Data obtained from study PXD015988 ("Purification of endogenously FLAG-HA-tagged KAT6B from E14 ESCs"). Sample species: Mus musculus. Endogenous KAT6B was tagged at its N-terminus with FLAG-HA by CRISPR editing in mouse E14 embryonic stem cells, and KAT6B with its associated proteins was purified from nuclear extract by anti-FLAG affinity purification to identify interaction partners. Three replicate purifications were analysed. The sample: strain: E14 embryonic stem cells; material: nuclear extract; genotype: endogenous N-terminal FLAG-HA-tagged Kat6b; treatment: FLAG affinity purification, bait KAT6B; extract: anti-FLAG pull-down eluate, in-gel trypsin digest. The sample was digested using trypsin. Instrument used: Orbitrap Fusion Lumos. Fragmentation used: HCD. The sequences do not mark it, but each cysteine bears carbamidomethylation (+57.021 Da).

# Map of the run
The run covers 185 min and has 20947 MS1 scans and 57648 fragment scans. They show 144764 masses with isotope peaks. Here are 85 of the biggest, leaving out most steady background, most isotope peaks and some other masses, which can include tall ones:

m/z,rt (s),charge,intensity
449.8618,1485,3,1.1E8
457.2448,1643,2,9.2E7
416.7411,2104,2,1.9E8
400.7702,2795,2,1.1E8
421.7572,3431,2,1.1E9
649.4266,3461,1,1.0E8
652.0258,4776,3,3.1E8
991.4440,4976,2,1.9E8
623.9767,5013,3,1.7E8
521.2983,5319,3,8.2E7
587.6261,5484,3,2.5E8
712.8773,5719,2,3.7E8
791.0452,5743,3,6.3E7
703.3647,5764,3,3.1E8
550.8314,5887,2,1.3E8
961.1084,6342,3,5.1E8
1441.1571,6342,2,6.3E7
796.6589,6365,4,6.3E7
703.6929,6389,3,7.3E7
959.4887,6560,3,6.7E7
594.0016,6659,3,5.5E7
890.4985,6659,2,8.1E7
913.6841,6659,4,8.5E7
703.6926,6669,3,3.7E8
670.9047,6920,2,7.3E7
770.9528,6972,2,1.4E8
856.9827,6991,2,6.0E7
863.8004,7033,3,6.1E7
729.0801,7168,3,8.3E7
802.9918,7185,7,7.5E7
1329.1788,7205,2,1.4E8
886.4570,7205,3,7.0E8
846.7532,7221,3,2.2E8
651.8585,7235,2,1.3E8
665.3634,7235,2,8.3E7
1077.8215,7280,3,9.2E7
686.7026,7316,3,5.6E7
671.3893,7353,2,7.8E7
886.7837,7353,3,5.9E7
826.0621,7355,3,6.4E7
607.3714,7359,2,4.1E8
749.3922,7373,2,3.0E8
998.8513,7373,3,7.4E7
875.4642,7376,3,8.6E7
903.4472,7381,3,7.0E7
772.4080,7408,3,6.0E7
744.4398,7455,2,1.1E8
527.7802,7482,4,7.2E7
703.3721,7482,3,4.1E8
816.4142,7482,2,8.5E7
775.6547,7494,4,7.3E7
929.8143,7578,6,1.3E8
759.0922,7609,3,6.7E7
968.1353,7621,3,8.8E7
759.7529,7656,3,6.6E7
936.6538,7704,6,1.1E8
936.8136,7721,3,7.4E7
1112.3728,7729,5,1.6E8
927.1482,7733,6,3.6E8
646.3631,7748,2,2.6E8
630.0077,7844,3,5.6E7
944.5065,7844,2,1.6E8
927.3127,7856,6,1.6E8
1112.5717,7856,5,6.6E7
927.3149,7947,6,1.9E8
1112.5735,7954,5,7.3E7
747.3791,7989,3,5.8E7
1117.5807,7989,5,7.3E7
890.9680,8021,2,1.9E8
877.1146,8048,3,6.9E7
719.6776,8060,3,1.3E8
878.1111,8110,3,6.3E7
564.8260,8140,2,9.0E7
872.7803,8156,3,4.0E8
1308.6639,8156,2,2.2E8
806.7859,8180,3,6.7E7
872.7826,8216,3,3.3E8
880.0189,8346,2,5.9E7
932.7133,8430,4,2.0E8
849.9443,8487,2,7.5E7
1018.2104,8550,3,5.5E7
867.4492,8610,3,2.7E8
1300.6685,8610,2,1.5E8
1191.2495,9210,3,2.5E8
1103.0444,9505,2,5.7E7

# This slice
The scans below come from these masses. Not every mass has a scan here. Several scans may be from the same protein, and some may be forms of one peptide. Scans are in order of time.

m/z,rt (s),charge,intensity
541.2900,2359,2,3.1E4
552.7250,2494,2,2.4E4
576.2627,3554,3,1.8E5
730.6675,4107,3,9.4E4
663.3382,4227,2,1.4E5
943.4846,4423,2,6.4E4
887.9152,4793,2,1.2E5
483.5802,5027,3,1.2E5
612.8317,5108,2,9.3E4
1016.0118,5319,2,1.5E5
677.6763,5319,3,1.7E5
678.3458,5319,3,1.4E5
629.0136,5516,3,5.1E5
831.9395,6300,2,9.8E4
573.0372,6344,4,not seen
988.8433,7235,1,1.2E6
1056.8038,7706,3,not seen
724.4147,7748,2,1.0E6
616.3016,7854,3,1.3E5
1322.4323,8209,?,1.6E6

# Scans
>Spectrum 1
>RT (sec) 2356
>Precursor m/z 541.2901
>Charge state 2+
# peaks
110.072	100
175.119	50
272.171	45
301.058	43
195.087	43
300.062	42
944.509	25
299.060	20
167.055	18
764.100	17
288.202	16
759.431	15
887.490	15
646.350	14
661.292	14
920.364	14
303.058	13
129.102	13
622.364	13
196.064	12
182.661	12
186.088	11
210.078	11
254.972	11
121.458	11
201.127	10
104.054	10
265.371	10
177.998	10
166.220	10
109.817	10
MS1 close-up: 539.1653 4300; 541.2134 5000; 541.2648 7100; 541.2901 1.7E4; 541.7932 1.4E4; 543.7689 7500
Peak annotations: H immonium 110.072, y(1)+ 175.119, b(2)+ 195.087, y(9)+ 944.509, y(2)+ 288.202, y(7)+ 759.431, y(8)+ 887.490, y(6)+ 646.350, int(GQ) 186.088
Ranked matches:
1) HGQISAAELR | 99%
Source protein: Zinc finger protein 292 (Zfp292, Q9Z2U2)

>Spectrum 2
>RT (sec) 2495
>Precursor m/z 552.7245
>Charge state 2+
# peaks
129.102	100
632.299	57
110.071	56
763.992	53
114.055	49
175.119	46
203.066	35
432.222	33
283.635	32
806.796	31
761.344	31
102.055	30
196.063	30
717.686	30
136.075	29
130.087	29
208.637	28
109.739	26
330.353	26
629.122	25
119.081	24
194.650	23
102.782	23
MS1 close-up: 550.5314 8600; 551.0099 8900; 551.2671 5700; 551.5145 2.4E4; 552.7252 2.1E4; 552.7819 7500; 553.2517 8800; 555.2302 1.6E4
Peak annotations: y(5)+ 632.299, b(1)+ 114.055, y(1)+ 175.119, y(3)+ 432.222, y(6)+ 761.344, E immonium 102.055
Ranked matches:
1) (+42.01)-ADDEAEQER | 99%
Source protein: Zinc finger protein 292 (Zfp292, Q9Z2U2)

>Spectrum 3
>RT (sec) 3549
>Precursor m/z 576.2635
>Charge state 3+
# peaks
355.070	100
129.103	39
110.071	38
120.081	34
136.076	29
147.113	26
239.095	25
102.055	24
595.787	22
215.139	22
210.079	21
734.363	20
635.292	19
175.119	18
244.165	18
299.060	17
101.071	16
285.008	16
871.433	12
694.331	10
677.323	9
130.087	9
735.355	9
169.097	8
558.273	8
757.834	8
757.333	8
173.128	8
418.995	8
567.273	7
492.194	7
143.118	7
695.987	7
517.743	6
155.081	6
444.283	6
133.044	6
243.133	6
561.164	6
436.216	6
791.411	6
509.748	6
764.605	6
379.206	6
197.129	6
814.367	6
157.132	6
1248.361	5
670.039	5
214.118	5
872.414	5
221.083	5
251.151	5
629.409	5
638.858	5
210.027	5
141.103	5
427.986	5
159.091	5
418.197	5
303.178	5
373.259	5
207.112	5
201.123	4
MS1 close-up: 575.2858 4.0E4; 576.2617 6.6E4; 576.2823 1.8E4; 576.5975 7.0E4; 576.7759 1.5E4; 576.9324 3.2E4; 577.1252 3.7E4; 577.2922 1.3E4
Peak annotations: H immonium 110.071, F immonium 120.081, Y immonium 136.076, y(10)++ 595.787, y(6)+ 734.363, y(5)+ 635.292, y(1)+ 175.119, Q immonium 101.071, y(7)+ 871.433, y(11)++ 677.323, y(12)++ isotope 757.834, y(12)++ 757.333, C(cam) immonium 133.044, y(7)++ 436.216, y(8)++ 509.748, y(13)++ 814.367, b(2)+ 214.118, y(2)+ 303.178
Ranked matches:
1) VNCYTAFHVTCAQR | 99%
Source protein: Bromodomain and PHD finger-containing protein 3 (Brpf3, B2KF05)

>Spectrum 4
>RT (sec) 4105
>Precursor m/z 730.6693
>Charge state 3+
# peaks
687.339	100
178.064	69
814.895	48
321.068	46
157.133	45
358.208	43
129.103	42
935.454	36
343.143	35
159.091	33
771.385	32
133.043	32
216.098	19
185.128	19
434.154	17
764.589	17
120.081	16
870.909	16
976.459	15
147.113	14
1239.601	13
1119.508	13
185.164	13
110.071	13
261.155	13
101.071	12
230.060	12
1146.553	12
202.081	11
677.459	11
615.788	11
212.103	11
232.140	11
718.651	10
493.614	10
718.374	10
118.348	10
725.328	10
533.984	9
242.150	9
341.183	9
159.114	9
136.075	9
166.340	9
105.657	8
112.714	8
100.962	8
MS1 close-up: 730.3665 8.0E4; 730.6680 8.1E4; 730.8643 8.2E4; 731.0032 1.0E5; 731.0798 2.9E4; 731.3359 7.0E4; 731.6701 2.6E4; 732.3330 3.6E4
Peak annotations: y(14)++ 814.895, b(2)+ 321.068, y(3)+ 358.208, y(1)-H2O+ 129.103, y(13)++ 771.385, a(1)+ 133.043, b(3)+ 434.154, y(1)+ 147.113, y(2)+ 261.155, Q immonium 101.071, y(3)-NH3+ 341.183
Ranked matches:
1) CCLQSPSRPVDCVLCPNK | 90%
Source protein: Bromodomain and PHD finger-containing protein 3 (Brpf3, B2KF05)

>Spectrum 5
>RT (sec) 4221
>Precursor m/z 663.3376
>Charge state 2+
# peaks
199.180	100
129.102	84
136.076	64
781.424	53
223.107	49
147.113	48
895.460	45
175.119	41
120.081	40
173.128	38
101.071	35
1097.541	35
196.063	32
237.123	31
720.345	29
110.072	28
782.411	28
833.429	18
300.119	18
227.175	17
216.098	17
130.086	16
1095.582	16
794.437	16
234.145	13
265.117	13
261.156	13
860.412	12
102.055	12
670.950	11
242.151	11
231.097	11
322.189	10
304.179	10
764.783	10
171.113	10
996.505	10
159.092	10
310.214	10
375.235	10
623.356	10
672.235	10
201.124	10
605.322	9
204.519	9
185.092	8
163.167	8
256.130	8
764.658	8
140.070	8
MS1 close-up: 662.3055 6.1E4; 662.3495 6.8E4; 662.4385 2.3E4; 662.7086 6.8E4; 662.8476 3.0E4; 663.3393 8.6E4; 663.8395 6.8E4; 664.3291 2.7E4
Peak annotations: y(7)+ 781.424, y(8)+ 895.460, y(1)+ 175.119, F immonium 120.081, b(3)-H2O+ 300.119, y(10)+ 1095.582, a(1)+ 102.055, b(2)+ 231.097, y(3)+ 375.235, y(5)+ 623.356
Ranked matches:
1) ETSLNGTTFTVR | 99%
Source protein: Bromodomain and PHD finger-containing protein 3 (Brpf3, B2KF05)

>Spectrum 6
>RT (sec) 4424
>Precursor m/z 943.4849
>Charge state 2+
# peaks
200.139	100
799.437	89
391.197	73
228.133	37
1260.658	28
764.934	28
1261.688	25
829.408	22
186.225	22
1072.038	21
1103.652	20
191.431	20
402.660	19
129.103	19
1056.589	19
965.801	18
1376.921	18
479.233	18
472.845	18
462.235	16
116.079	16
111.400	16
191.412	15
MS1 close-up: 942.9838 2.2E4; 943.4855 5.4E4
Peak annotations: b(7)+ 799.437, y(3)+ 391.197
Ranked matches:
1) KGRSEQLIPGSTGSPESR | 55%
2) something else | 45%
Source protein: Family with sequence similarity 186, member A (Fam186a, K3W4Q5), if the peptide is right

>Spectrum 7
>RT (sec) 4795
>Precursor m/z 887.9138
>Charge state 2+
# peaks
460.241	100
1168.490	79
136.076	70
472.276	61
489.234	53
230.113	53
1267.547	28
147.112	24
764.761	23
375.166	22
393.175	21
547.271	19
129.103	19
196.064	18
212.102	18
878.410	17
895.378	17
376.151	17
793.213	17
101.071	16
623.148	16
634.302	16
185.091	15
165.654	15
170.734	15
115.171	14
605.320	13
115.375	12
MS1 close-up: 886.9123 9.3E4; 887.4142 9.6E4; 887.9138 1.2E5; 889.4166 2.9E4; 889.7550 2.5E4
Peak annotations: y(4)+ 460.241, y(10)+ 1168.490, Y immonium 136.076, b(4)-NH3+ 489.234, b(2)+ 230.113, y(11)+ 1267.547, y(1)+ 147.112, b(3)-H2O+ 375.166, b(3)+ 393.175, y(5)+ 547.271, y(1)-H2O+ 129.103, b(2)-H2O+ 212.102, y(8)+ 895.378, b(3)-NH3+ 376.151, a(1)+ 101.071, y(6)+ 634.302, int(SP) 185.091, b(5)+ 605.320
Ranked matches:
1) QTYLVCLCTSSPSEK at M+2 | 99%
Source protein: Zinc finger protein 292 (Zfp292, Q9Z2U2)

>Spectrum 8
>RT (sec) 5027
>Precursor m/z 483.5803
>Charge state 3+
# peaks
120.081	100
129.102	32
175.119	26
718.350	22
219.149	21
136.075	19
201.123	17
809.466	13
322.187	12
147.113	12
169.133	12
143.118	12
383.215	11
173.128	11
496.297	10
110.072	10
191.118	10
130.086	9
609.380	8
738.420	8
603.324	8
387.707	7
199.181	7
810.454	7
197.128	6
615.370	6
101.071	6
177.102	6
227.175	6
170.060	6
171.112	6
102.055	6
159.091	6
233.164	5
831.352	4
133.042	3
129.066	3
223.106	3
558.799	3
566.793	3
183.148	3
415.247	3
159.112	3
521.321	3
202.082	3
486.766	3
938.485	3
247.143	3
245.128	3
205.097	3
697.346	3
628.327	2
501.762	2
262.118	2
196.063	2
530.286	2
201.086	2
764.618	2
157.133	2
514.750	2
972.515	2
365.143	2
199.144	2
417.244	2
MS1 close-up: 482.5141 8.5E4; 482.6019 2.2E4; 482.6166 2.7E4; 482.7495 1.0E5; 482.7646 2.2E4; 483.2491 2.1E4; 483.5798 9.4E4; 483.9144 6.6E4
Peak annotations: F immonium 120.081, y(1)+ 175.119, Y immonium 136.075, y(7)+ 809.466, int(LAH) 322.187, y(3)+ 383.215, y(4)+ 496.297, H immonium 110.072, y(5)+ 609.380, y(6)+ 738.420, int(LL-CO) 199.181, a(2)+ 101.071, int(GF-CO) 177.102, int(LL) 227.175, E immonium 102.055, b(2)+ 129.066, int(NS) 202.082, y(8)++ 486.766, int(GF) 205.097, int(FN) 262.118, y(9)++ 530.286, int(AE) 201.086, y(8)+ 972.515, int(NSY) 365.143
Ranked matches:
1) AGFNSYAELLAHR | 99%
Source protein: Zinc finger protein 292 (Zfp292, Q9Z2U2)

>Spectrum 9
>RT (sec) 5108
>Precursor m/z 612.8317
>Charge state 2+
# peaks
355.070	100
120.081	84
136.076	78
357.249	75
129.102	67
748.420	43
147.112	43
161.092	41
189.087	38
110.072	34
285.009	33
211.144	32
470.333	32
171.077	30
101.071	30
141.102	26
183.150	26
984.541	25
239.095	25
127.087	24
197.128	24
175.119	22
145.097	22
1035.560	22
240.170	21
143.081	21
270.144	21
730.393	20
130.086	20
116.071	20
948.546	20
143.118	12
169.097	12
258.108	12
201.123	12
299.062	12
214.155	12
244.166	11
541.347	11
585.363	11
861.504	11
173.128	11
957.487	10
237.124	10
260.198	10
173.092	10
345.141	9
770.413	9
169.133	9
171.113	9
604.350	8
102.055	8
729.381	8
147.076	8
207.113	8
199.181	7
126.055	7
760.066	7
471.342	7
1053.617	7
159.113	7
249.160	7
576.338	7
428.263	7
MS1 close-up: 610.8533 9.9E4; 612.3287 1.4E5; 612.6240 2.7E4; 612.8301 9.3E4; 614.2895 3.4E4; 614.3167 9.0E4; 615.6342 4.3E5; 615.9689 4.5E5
Peak annotations: Y immonium 136.076, y(3)+ 357.249, y(1)-H2O+ 129.102, y(6)+ 748.420, y(1)+ 147.112, a(2)+ 161.092, b(2)+ 189.087, y(4)+ 470.333, b(2)-H2O+ 171.077, y(9)+ 1035.560, y(1)-NH3+ 130.086, y(8)+ 948.546, b(3)-H2O+ 258.108, y(5)+ 585.363, y(7)+ 861.504, y(2)+ 260.198, b(4)-H2O+ 345.141
Ranked matches:
1) TSSSLYDLPLK at M+1 | 99%
Source protein: Zinc finger protein 292 (Zfp292, Q9Z2U2)

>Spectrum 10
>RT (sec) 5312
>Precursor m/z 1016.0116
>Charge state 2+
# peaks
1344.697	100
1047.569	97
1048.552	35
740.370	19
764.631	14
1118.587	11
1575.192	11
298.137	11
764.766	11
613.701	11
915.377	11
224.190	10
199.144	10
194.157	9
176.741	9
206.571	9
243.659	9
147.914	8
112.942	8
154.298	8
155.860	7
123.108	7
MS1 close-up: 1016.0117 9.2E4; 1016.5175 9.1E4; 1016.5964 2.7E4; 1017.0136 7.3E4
Peak annotations: y(12)+ 1344.697, y(9)+ 1047.569, y(6)+ 740.370, y(10)+ 1118.587, int(PEA) 298.137, b(2)+ 199.144
Ranked matches:
1) VVDTGSQPEAPPLPAAYYR | 90%
Source protein: Bromodomain and PHD finger-containing protein 3 (Brpf3, B2KF05)

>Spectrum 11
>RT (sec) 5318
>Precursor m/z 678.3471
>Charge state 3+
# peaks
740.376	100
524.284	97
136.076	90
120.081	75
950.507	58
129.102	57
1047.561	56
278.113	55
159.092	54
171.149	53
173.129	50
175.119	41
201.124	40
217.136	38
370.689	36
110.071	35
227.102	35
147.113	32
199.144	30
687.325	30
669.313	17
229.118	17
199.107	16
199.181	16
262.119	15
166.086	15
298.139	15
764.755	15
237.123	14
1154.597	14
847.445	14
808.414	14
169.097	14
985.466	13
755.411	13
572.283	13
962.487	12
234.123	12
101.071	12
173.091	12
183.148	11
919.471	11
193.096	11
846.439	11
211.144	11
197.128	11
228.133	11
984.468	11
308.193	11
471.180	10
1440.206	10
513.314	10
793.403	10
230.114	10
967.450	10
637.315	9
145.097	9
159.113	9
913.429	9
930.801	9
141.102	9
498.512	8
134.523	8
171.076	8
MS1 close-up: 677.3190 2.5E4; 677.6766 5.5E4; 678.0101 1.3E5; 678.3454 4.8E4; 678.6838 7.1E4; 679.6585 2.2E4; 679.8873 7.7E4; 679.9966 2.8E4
Peak annotations: y(6)+ 740.376, y(9)++ 524.284, Y immonium 136.076, y(8)+ 950.507, y(9)+ 1047.561, a(2)+ 171.149, y(1)+ 175.119, y(6)++ 370.689, int(PE) 227.102, b(2)+ 199.144, b(7)+ 687.325, b(7)-H2O+ 669.313, int(PE-CO) 199.107, int(PEA) 298.139, int(AP) 169.097, b(10)+ isotope 985.466, y(4)+ 572.283, Q immonium 101.071, int(PL-CO) 183.148, int(PL) 211.144, b(10)+ 984.468, b(9)+ 913.429, int(AP-CO) 141.102
Ranked matches:
1) VVDTGSQPEAPPLPAAYYR at M+2 | 90%
Source protein: Bromodomain and PHD finger-containing protein 3 (Brpf3, B2KF05)

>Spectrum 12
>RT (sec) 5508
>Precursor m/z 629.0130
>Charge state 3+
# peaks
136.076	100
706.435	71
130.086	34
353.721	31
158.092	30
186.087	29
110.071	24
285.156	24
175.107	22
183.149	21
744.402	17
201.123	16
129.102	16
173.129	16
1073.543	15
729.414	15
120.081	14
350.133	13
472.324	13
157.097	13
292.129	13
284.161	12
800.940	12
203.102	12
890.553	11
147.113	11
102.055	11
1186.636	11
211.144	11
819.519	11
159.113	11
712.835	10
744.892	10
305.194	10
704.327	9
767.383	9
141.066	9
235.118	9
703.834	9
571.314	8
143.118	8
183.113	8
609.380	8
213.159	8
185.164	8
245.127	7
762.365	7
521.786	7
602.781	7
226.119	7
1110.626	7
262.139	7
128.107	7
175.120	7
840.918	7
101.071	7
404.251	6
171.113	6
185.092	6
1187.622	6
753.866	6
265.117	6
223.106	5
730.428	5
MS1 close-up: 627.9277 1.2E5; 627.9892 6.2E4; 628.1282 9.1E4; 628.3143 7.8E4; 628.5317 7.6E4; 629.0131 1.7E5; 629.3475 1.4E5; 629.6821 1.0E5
Peak annotations: y(1)-NH3+ 130.086, a(2)+ 158.092, b(2)+ 186.087, b(3)+ 285.156, y(13)++ 744.402, y(1)-H2O+ 129.102, y(9)+ 1073.543, y(6)+ 729.414, y(14)++ 800.940, y(1)+ 147.113, E immonium 102.055, y(10)+ 1186.636, Q immonium 101.071, y(3)+ 404.251
Ranked matches:
1) NAVLSTILSQEPLDKEK | 99%
Source protein: Zinc finger protein 292 (Zfp292, Q9Z2U2)

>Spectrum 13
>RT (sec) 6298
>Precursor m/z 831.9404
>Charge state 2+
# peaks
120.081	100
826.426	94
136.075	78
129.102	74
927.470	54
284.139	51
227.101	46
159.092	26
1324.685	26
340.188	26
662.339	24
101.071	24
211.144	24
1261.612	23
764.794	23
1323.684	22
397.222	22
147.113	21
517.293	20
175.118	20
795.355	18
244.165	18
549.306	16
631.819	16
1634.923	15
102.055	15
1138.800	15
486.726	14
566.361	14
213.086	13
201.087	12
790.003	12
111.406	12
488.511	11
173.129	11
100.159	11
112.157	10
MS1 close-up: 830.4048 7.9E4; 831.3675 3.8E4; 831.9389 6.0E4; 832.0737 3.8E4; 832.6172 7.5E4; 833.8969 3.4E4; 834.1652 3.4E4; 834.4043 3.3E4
Peak annotations: y(7)+ 826.426, y(1)-H2O+ 129.102, y(8)+ 927.470, W immonium 159.092, y(11)+ isotope 1324.685, b(3)+ 340.188, y(11)++ 662.339, Q immonium 101.071, b(2)+ 211.144, y(11)+ 1323.684, int(PWI) 397.222, y(1)+ 147.113, y(4)+ 517.293, E immonium 102.055
Ranked matches:
1) IPEPWITPPDLQEK | 90%
Source protein: Zinc finger protein RFP (Trim27, Q62158)

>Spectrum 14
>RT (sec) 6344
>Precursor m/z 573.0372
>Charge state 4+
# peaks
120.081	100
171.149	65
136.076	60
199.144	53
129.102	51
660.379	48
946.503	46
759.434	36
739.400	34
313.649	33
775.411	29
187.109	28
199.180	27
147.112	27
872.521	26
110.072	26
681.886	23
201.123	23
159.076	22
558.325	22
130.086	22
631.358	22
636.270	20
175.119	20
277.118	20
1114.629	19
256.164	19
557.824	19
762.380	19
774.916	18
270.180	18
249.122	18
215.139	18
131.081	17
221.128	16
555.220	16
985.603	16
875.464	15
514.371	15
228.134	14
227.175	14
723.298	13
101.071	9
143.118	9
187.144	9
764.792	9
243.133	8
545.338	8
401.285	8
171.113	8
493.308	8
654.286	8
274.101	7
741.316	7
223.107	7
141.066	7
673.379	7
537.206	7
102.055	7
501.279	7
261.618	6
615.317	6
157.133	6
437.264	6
Peak annotations: F immonium 120.081, y(1)-H2O+ 129.102, y(5)+ 660.379, y(17)-NH3++ 946.503, y(6)+ 759.434, y(12)++ 739.400, y(13)++ isotope 775.411, int(SV) 187.109, int(LL-CO) 199.180, y(1)+ 147.112, y(7)+ 872.521, H immonium 110.072, y(11)++ 681.886, a(2)+ 159.076, y(9)++ isotope 558.325, y(1)-NH3+ 130.086, y(10)++ 631.358, b(7)-H2O+ 636.270, int(FE) 277.118, y(9)+ 1114.629, y(9)++ 557.824, y(13)++ 774.916, int(TF) 249.122, int(EL-CO) 215.139, int(TF-CO) 221.128, b(6)+ 555.220, y(8)+ 985.603, int(LL) 227.175, b(8)-H2O+ 723.298, int(EL) 243.133, y(4)+ 545.338, y(8)++ 493.308, b(7)+ 654.286, int(SAD) 274.101, b(8)+ 741.316, y(11)-NH3++ 673.379, b(6)-H2O+ 537.206, E immonium 102.055
Ranked matches:
1) ADGHSSVSADTFELLVDRLEK | 99%
Source protein: Bromodomain and PHD finger-containing protein 3 (Brpf3, B2KF05)

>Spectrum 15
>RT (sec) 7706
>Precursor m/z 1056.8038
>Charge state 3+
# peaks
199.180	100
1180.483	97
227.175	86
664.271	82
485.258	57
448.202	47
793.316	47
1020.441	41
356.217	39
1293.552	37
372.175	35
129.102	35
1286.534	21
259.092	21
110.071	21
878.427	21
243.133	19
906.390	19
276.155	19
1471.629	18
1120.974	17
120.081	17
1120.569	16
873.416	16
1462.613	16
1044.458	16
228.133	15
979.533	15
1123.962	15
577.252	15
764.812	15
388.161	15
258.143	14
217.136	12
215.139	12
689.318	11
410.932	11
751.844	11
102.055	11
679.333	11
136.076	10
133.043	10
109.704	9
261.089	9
Peak annotations: a(2)+ 199.180, y(10)+ 1180.483, b(2)+ 227.175, y(6)+ 664.271, b(4)+ 485.258, y(4)+ 448.202, y(7)+ 793.316, y(9)+ 1020.441, b(3)+ 356.217, y(11)+ 1293.552, int(IEE) 372.175, y(1)-H2O+ 129.102, int(EE) 259.092, int(IE) 243.133, y(8)+ 906.390, y(2)+ 276.155, y(25)++ 1471.629, y(25)-H2O++ 1462.613, int(NL) 228.133, y(5)+ 577.252, y(7)-H2O++ 388.161, y(2)-H2O+ 258.143, int(IE-CO) 215.139, b(13)++ 751.844, E immonium 102.055, C(cam) immonium 133.043, int(EM) 261.089
Ranked matches:
1) LIEEISEVDCKDALEMICNLESEGDEK | 90%
Source protein: Zinc finger protein 292 (Zfp292, Q9Z2U2)

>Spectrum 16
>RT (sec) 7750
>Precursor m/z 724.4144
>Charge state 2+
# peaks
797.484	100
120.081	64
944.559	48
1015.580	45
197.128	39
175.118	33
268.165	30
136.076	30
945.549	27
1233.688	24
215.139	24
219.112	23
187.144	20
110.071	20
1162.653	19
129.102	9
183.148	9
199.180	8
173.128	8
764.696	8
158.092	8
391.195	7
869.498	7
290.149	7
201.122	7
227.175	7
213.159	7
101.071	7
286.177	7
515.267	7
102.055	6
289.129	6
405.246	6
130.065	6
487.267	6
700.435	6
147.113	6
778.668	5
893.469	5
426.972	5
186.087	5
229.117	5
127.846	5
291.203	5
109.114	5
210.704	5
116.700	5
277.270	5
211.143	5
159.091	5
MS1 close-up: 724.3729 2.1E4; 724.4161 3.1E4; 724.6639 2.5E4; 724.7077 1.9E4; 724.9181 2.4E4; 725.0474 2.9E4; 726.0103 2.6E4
Peak annotations: y(7)+ 797.484, F immonium 120.081, y(8)+ 944.559, y(9)+ 1015.580, b(2)-H2O+ 197.128, y(1)+ 175.118, b(3)-H2O+ 268.165, y(11)+ 1233.688, b(2)+ 215.139, int(AF) 219.112, a(2)+ 187.144, y(10)+ 1162.653, int(LL-CO) 199.180, y(1)-NH3+ 158.092, int(TAFA) 391.195, int(AFA) 290.149, int(LL) 227.175, b(3)+ 286.177, E immonium 102.055, y(6)+ 700.435
Ranked matches:
1) LTAFAFPGELLLR | 90%
Source protein: Amino acid transporter (Slc1a5, Q5U647)

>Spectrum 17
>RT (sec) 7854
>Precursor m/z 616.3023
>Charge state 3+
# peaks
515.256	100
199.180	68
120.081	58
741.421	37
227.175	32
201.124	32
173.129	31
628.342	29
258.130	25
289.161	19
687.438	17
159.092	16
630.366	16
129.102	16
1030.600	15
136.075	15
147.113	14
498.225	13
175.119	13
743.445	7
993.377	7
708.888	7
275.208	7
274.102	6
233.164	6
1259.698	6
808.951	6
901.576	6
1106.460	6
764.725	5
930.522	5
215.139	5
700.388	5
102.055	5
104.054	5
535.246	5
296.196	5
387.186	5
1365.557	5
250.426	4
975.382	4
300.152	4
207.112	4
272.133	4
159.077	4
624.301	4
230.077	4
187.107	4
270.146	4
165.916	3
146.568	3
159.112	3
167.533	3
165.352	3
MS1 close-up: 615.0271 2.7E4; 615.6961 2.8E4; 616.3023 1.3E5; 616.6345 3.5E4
Peak annotations: y(4)+ 515.256, int(IL-CO) 199.180, F immonium 120.081, y(6)+ 741.421, int(IL) 227.175, y(5)+ 628.342, y(4)++ 258.130, y(2)+ 289.161, W immonium 159.092, y(4)-NH3+ 498.225, y(1)+ 175.119, b(8)+ 993.377, b(9)+ 1106.460, E immonium 102.055, b(8)-H2O+ 975.382, a(2)+ 207.112, y(2)-NH3+ 272.133, int(DN) 230.077
Ranked matches:
1) FSWEDVDNILIPENR | 90%
Source protein: Bromodomain and PHD finger-containing protein 3 (Brpf3, B2KF05)

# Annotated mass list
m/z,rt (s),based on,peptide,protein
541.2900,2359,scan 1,HGQISAAELR,Zfp292
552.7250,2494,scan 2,(+42.01)-ADDEAEQER,Zfp292
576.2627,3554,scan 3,VNCYTAFHVTCAQR,Brpf3
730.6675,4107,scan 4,CCLQSPSRPVDCVLCPNK,Brpf3
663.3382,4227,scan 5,ETSLNGTTFTVR,Brpf3
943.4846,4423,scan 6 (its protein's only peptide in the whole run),KGRSEQLIPGSTGSPESR (uncertain),"Fam186a, if the peptide is right (rests on one peptide)"
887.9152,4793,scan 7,QTYLVCLCTSSPSEK at M+2,Zfp292
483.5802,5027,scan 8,AGFNSYAELLAHR,Zfp292
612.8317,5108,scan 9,TSSSLYDLPLK at M+1,Zfp292
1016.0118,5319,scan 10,VVDTGSQPEAPPLPAAYYR,Brpf3
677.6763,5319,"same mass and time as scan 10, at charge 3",VVDTGSQPEAPPLPAAYYR,Brpf3
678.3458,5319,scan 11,VVDTGSQPEAPPLPAAYYR at M+2,Brpf3
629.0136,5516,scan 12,NAVLSTILSQEPLDKEK,Zfp292
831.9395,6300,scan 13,IPEPWITPPDLQEK,Trim27
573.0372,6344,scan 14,ADGHSSVSADTFELLVDRLEK,Brpf3
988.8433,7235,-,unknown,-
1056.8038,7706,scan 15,LIEEISEVDCKDALEMICNLESEGDEK,Zfp292
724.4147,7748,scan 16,LTAFAFPGELLLR,Slc1a5
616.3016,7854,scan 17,FSWEDVDNILIPENR,Brpf3
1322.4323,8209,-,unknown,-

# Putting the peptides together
- Scans 1, 2, 7, 8, 9, 12 and 15: 7 peptides of Zinc finger protein 292 (Zfp292, Q9Z2U2). These scans cover residues 2-10, 161-177, 227-268, 759-771, 892-901 and 1043-1053 of its 2698 residues.
- Scans 3, 4, 5, 10, 11, 14 and 17: 6 peptides of Bromodomain and PHD finger-containing protein 3 (Brpf3, B2KF05). These scans cover residues 121-139, 173-193, 258-275, 342-355, 367-378 and 721-735 of its 1204 residues.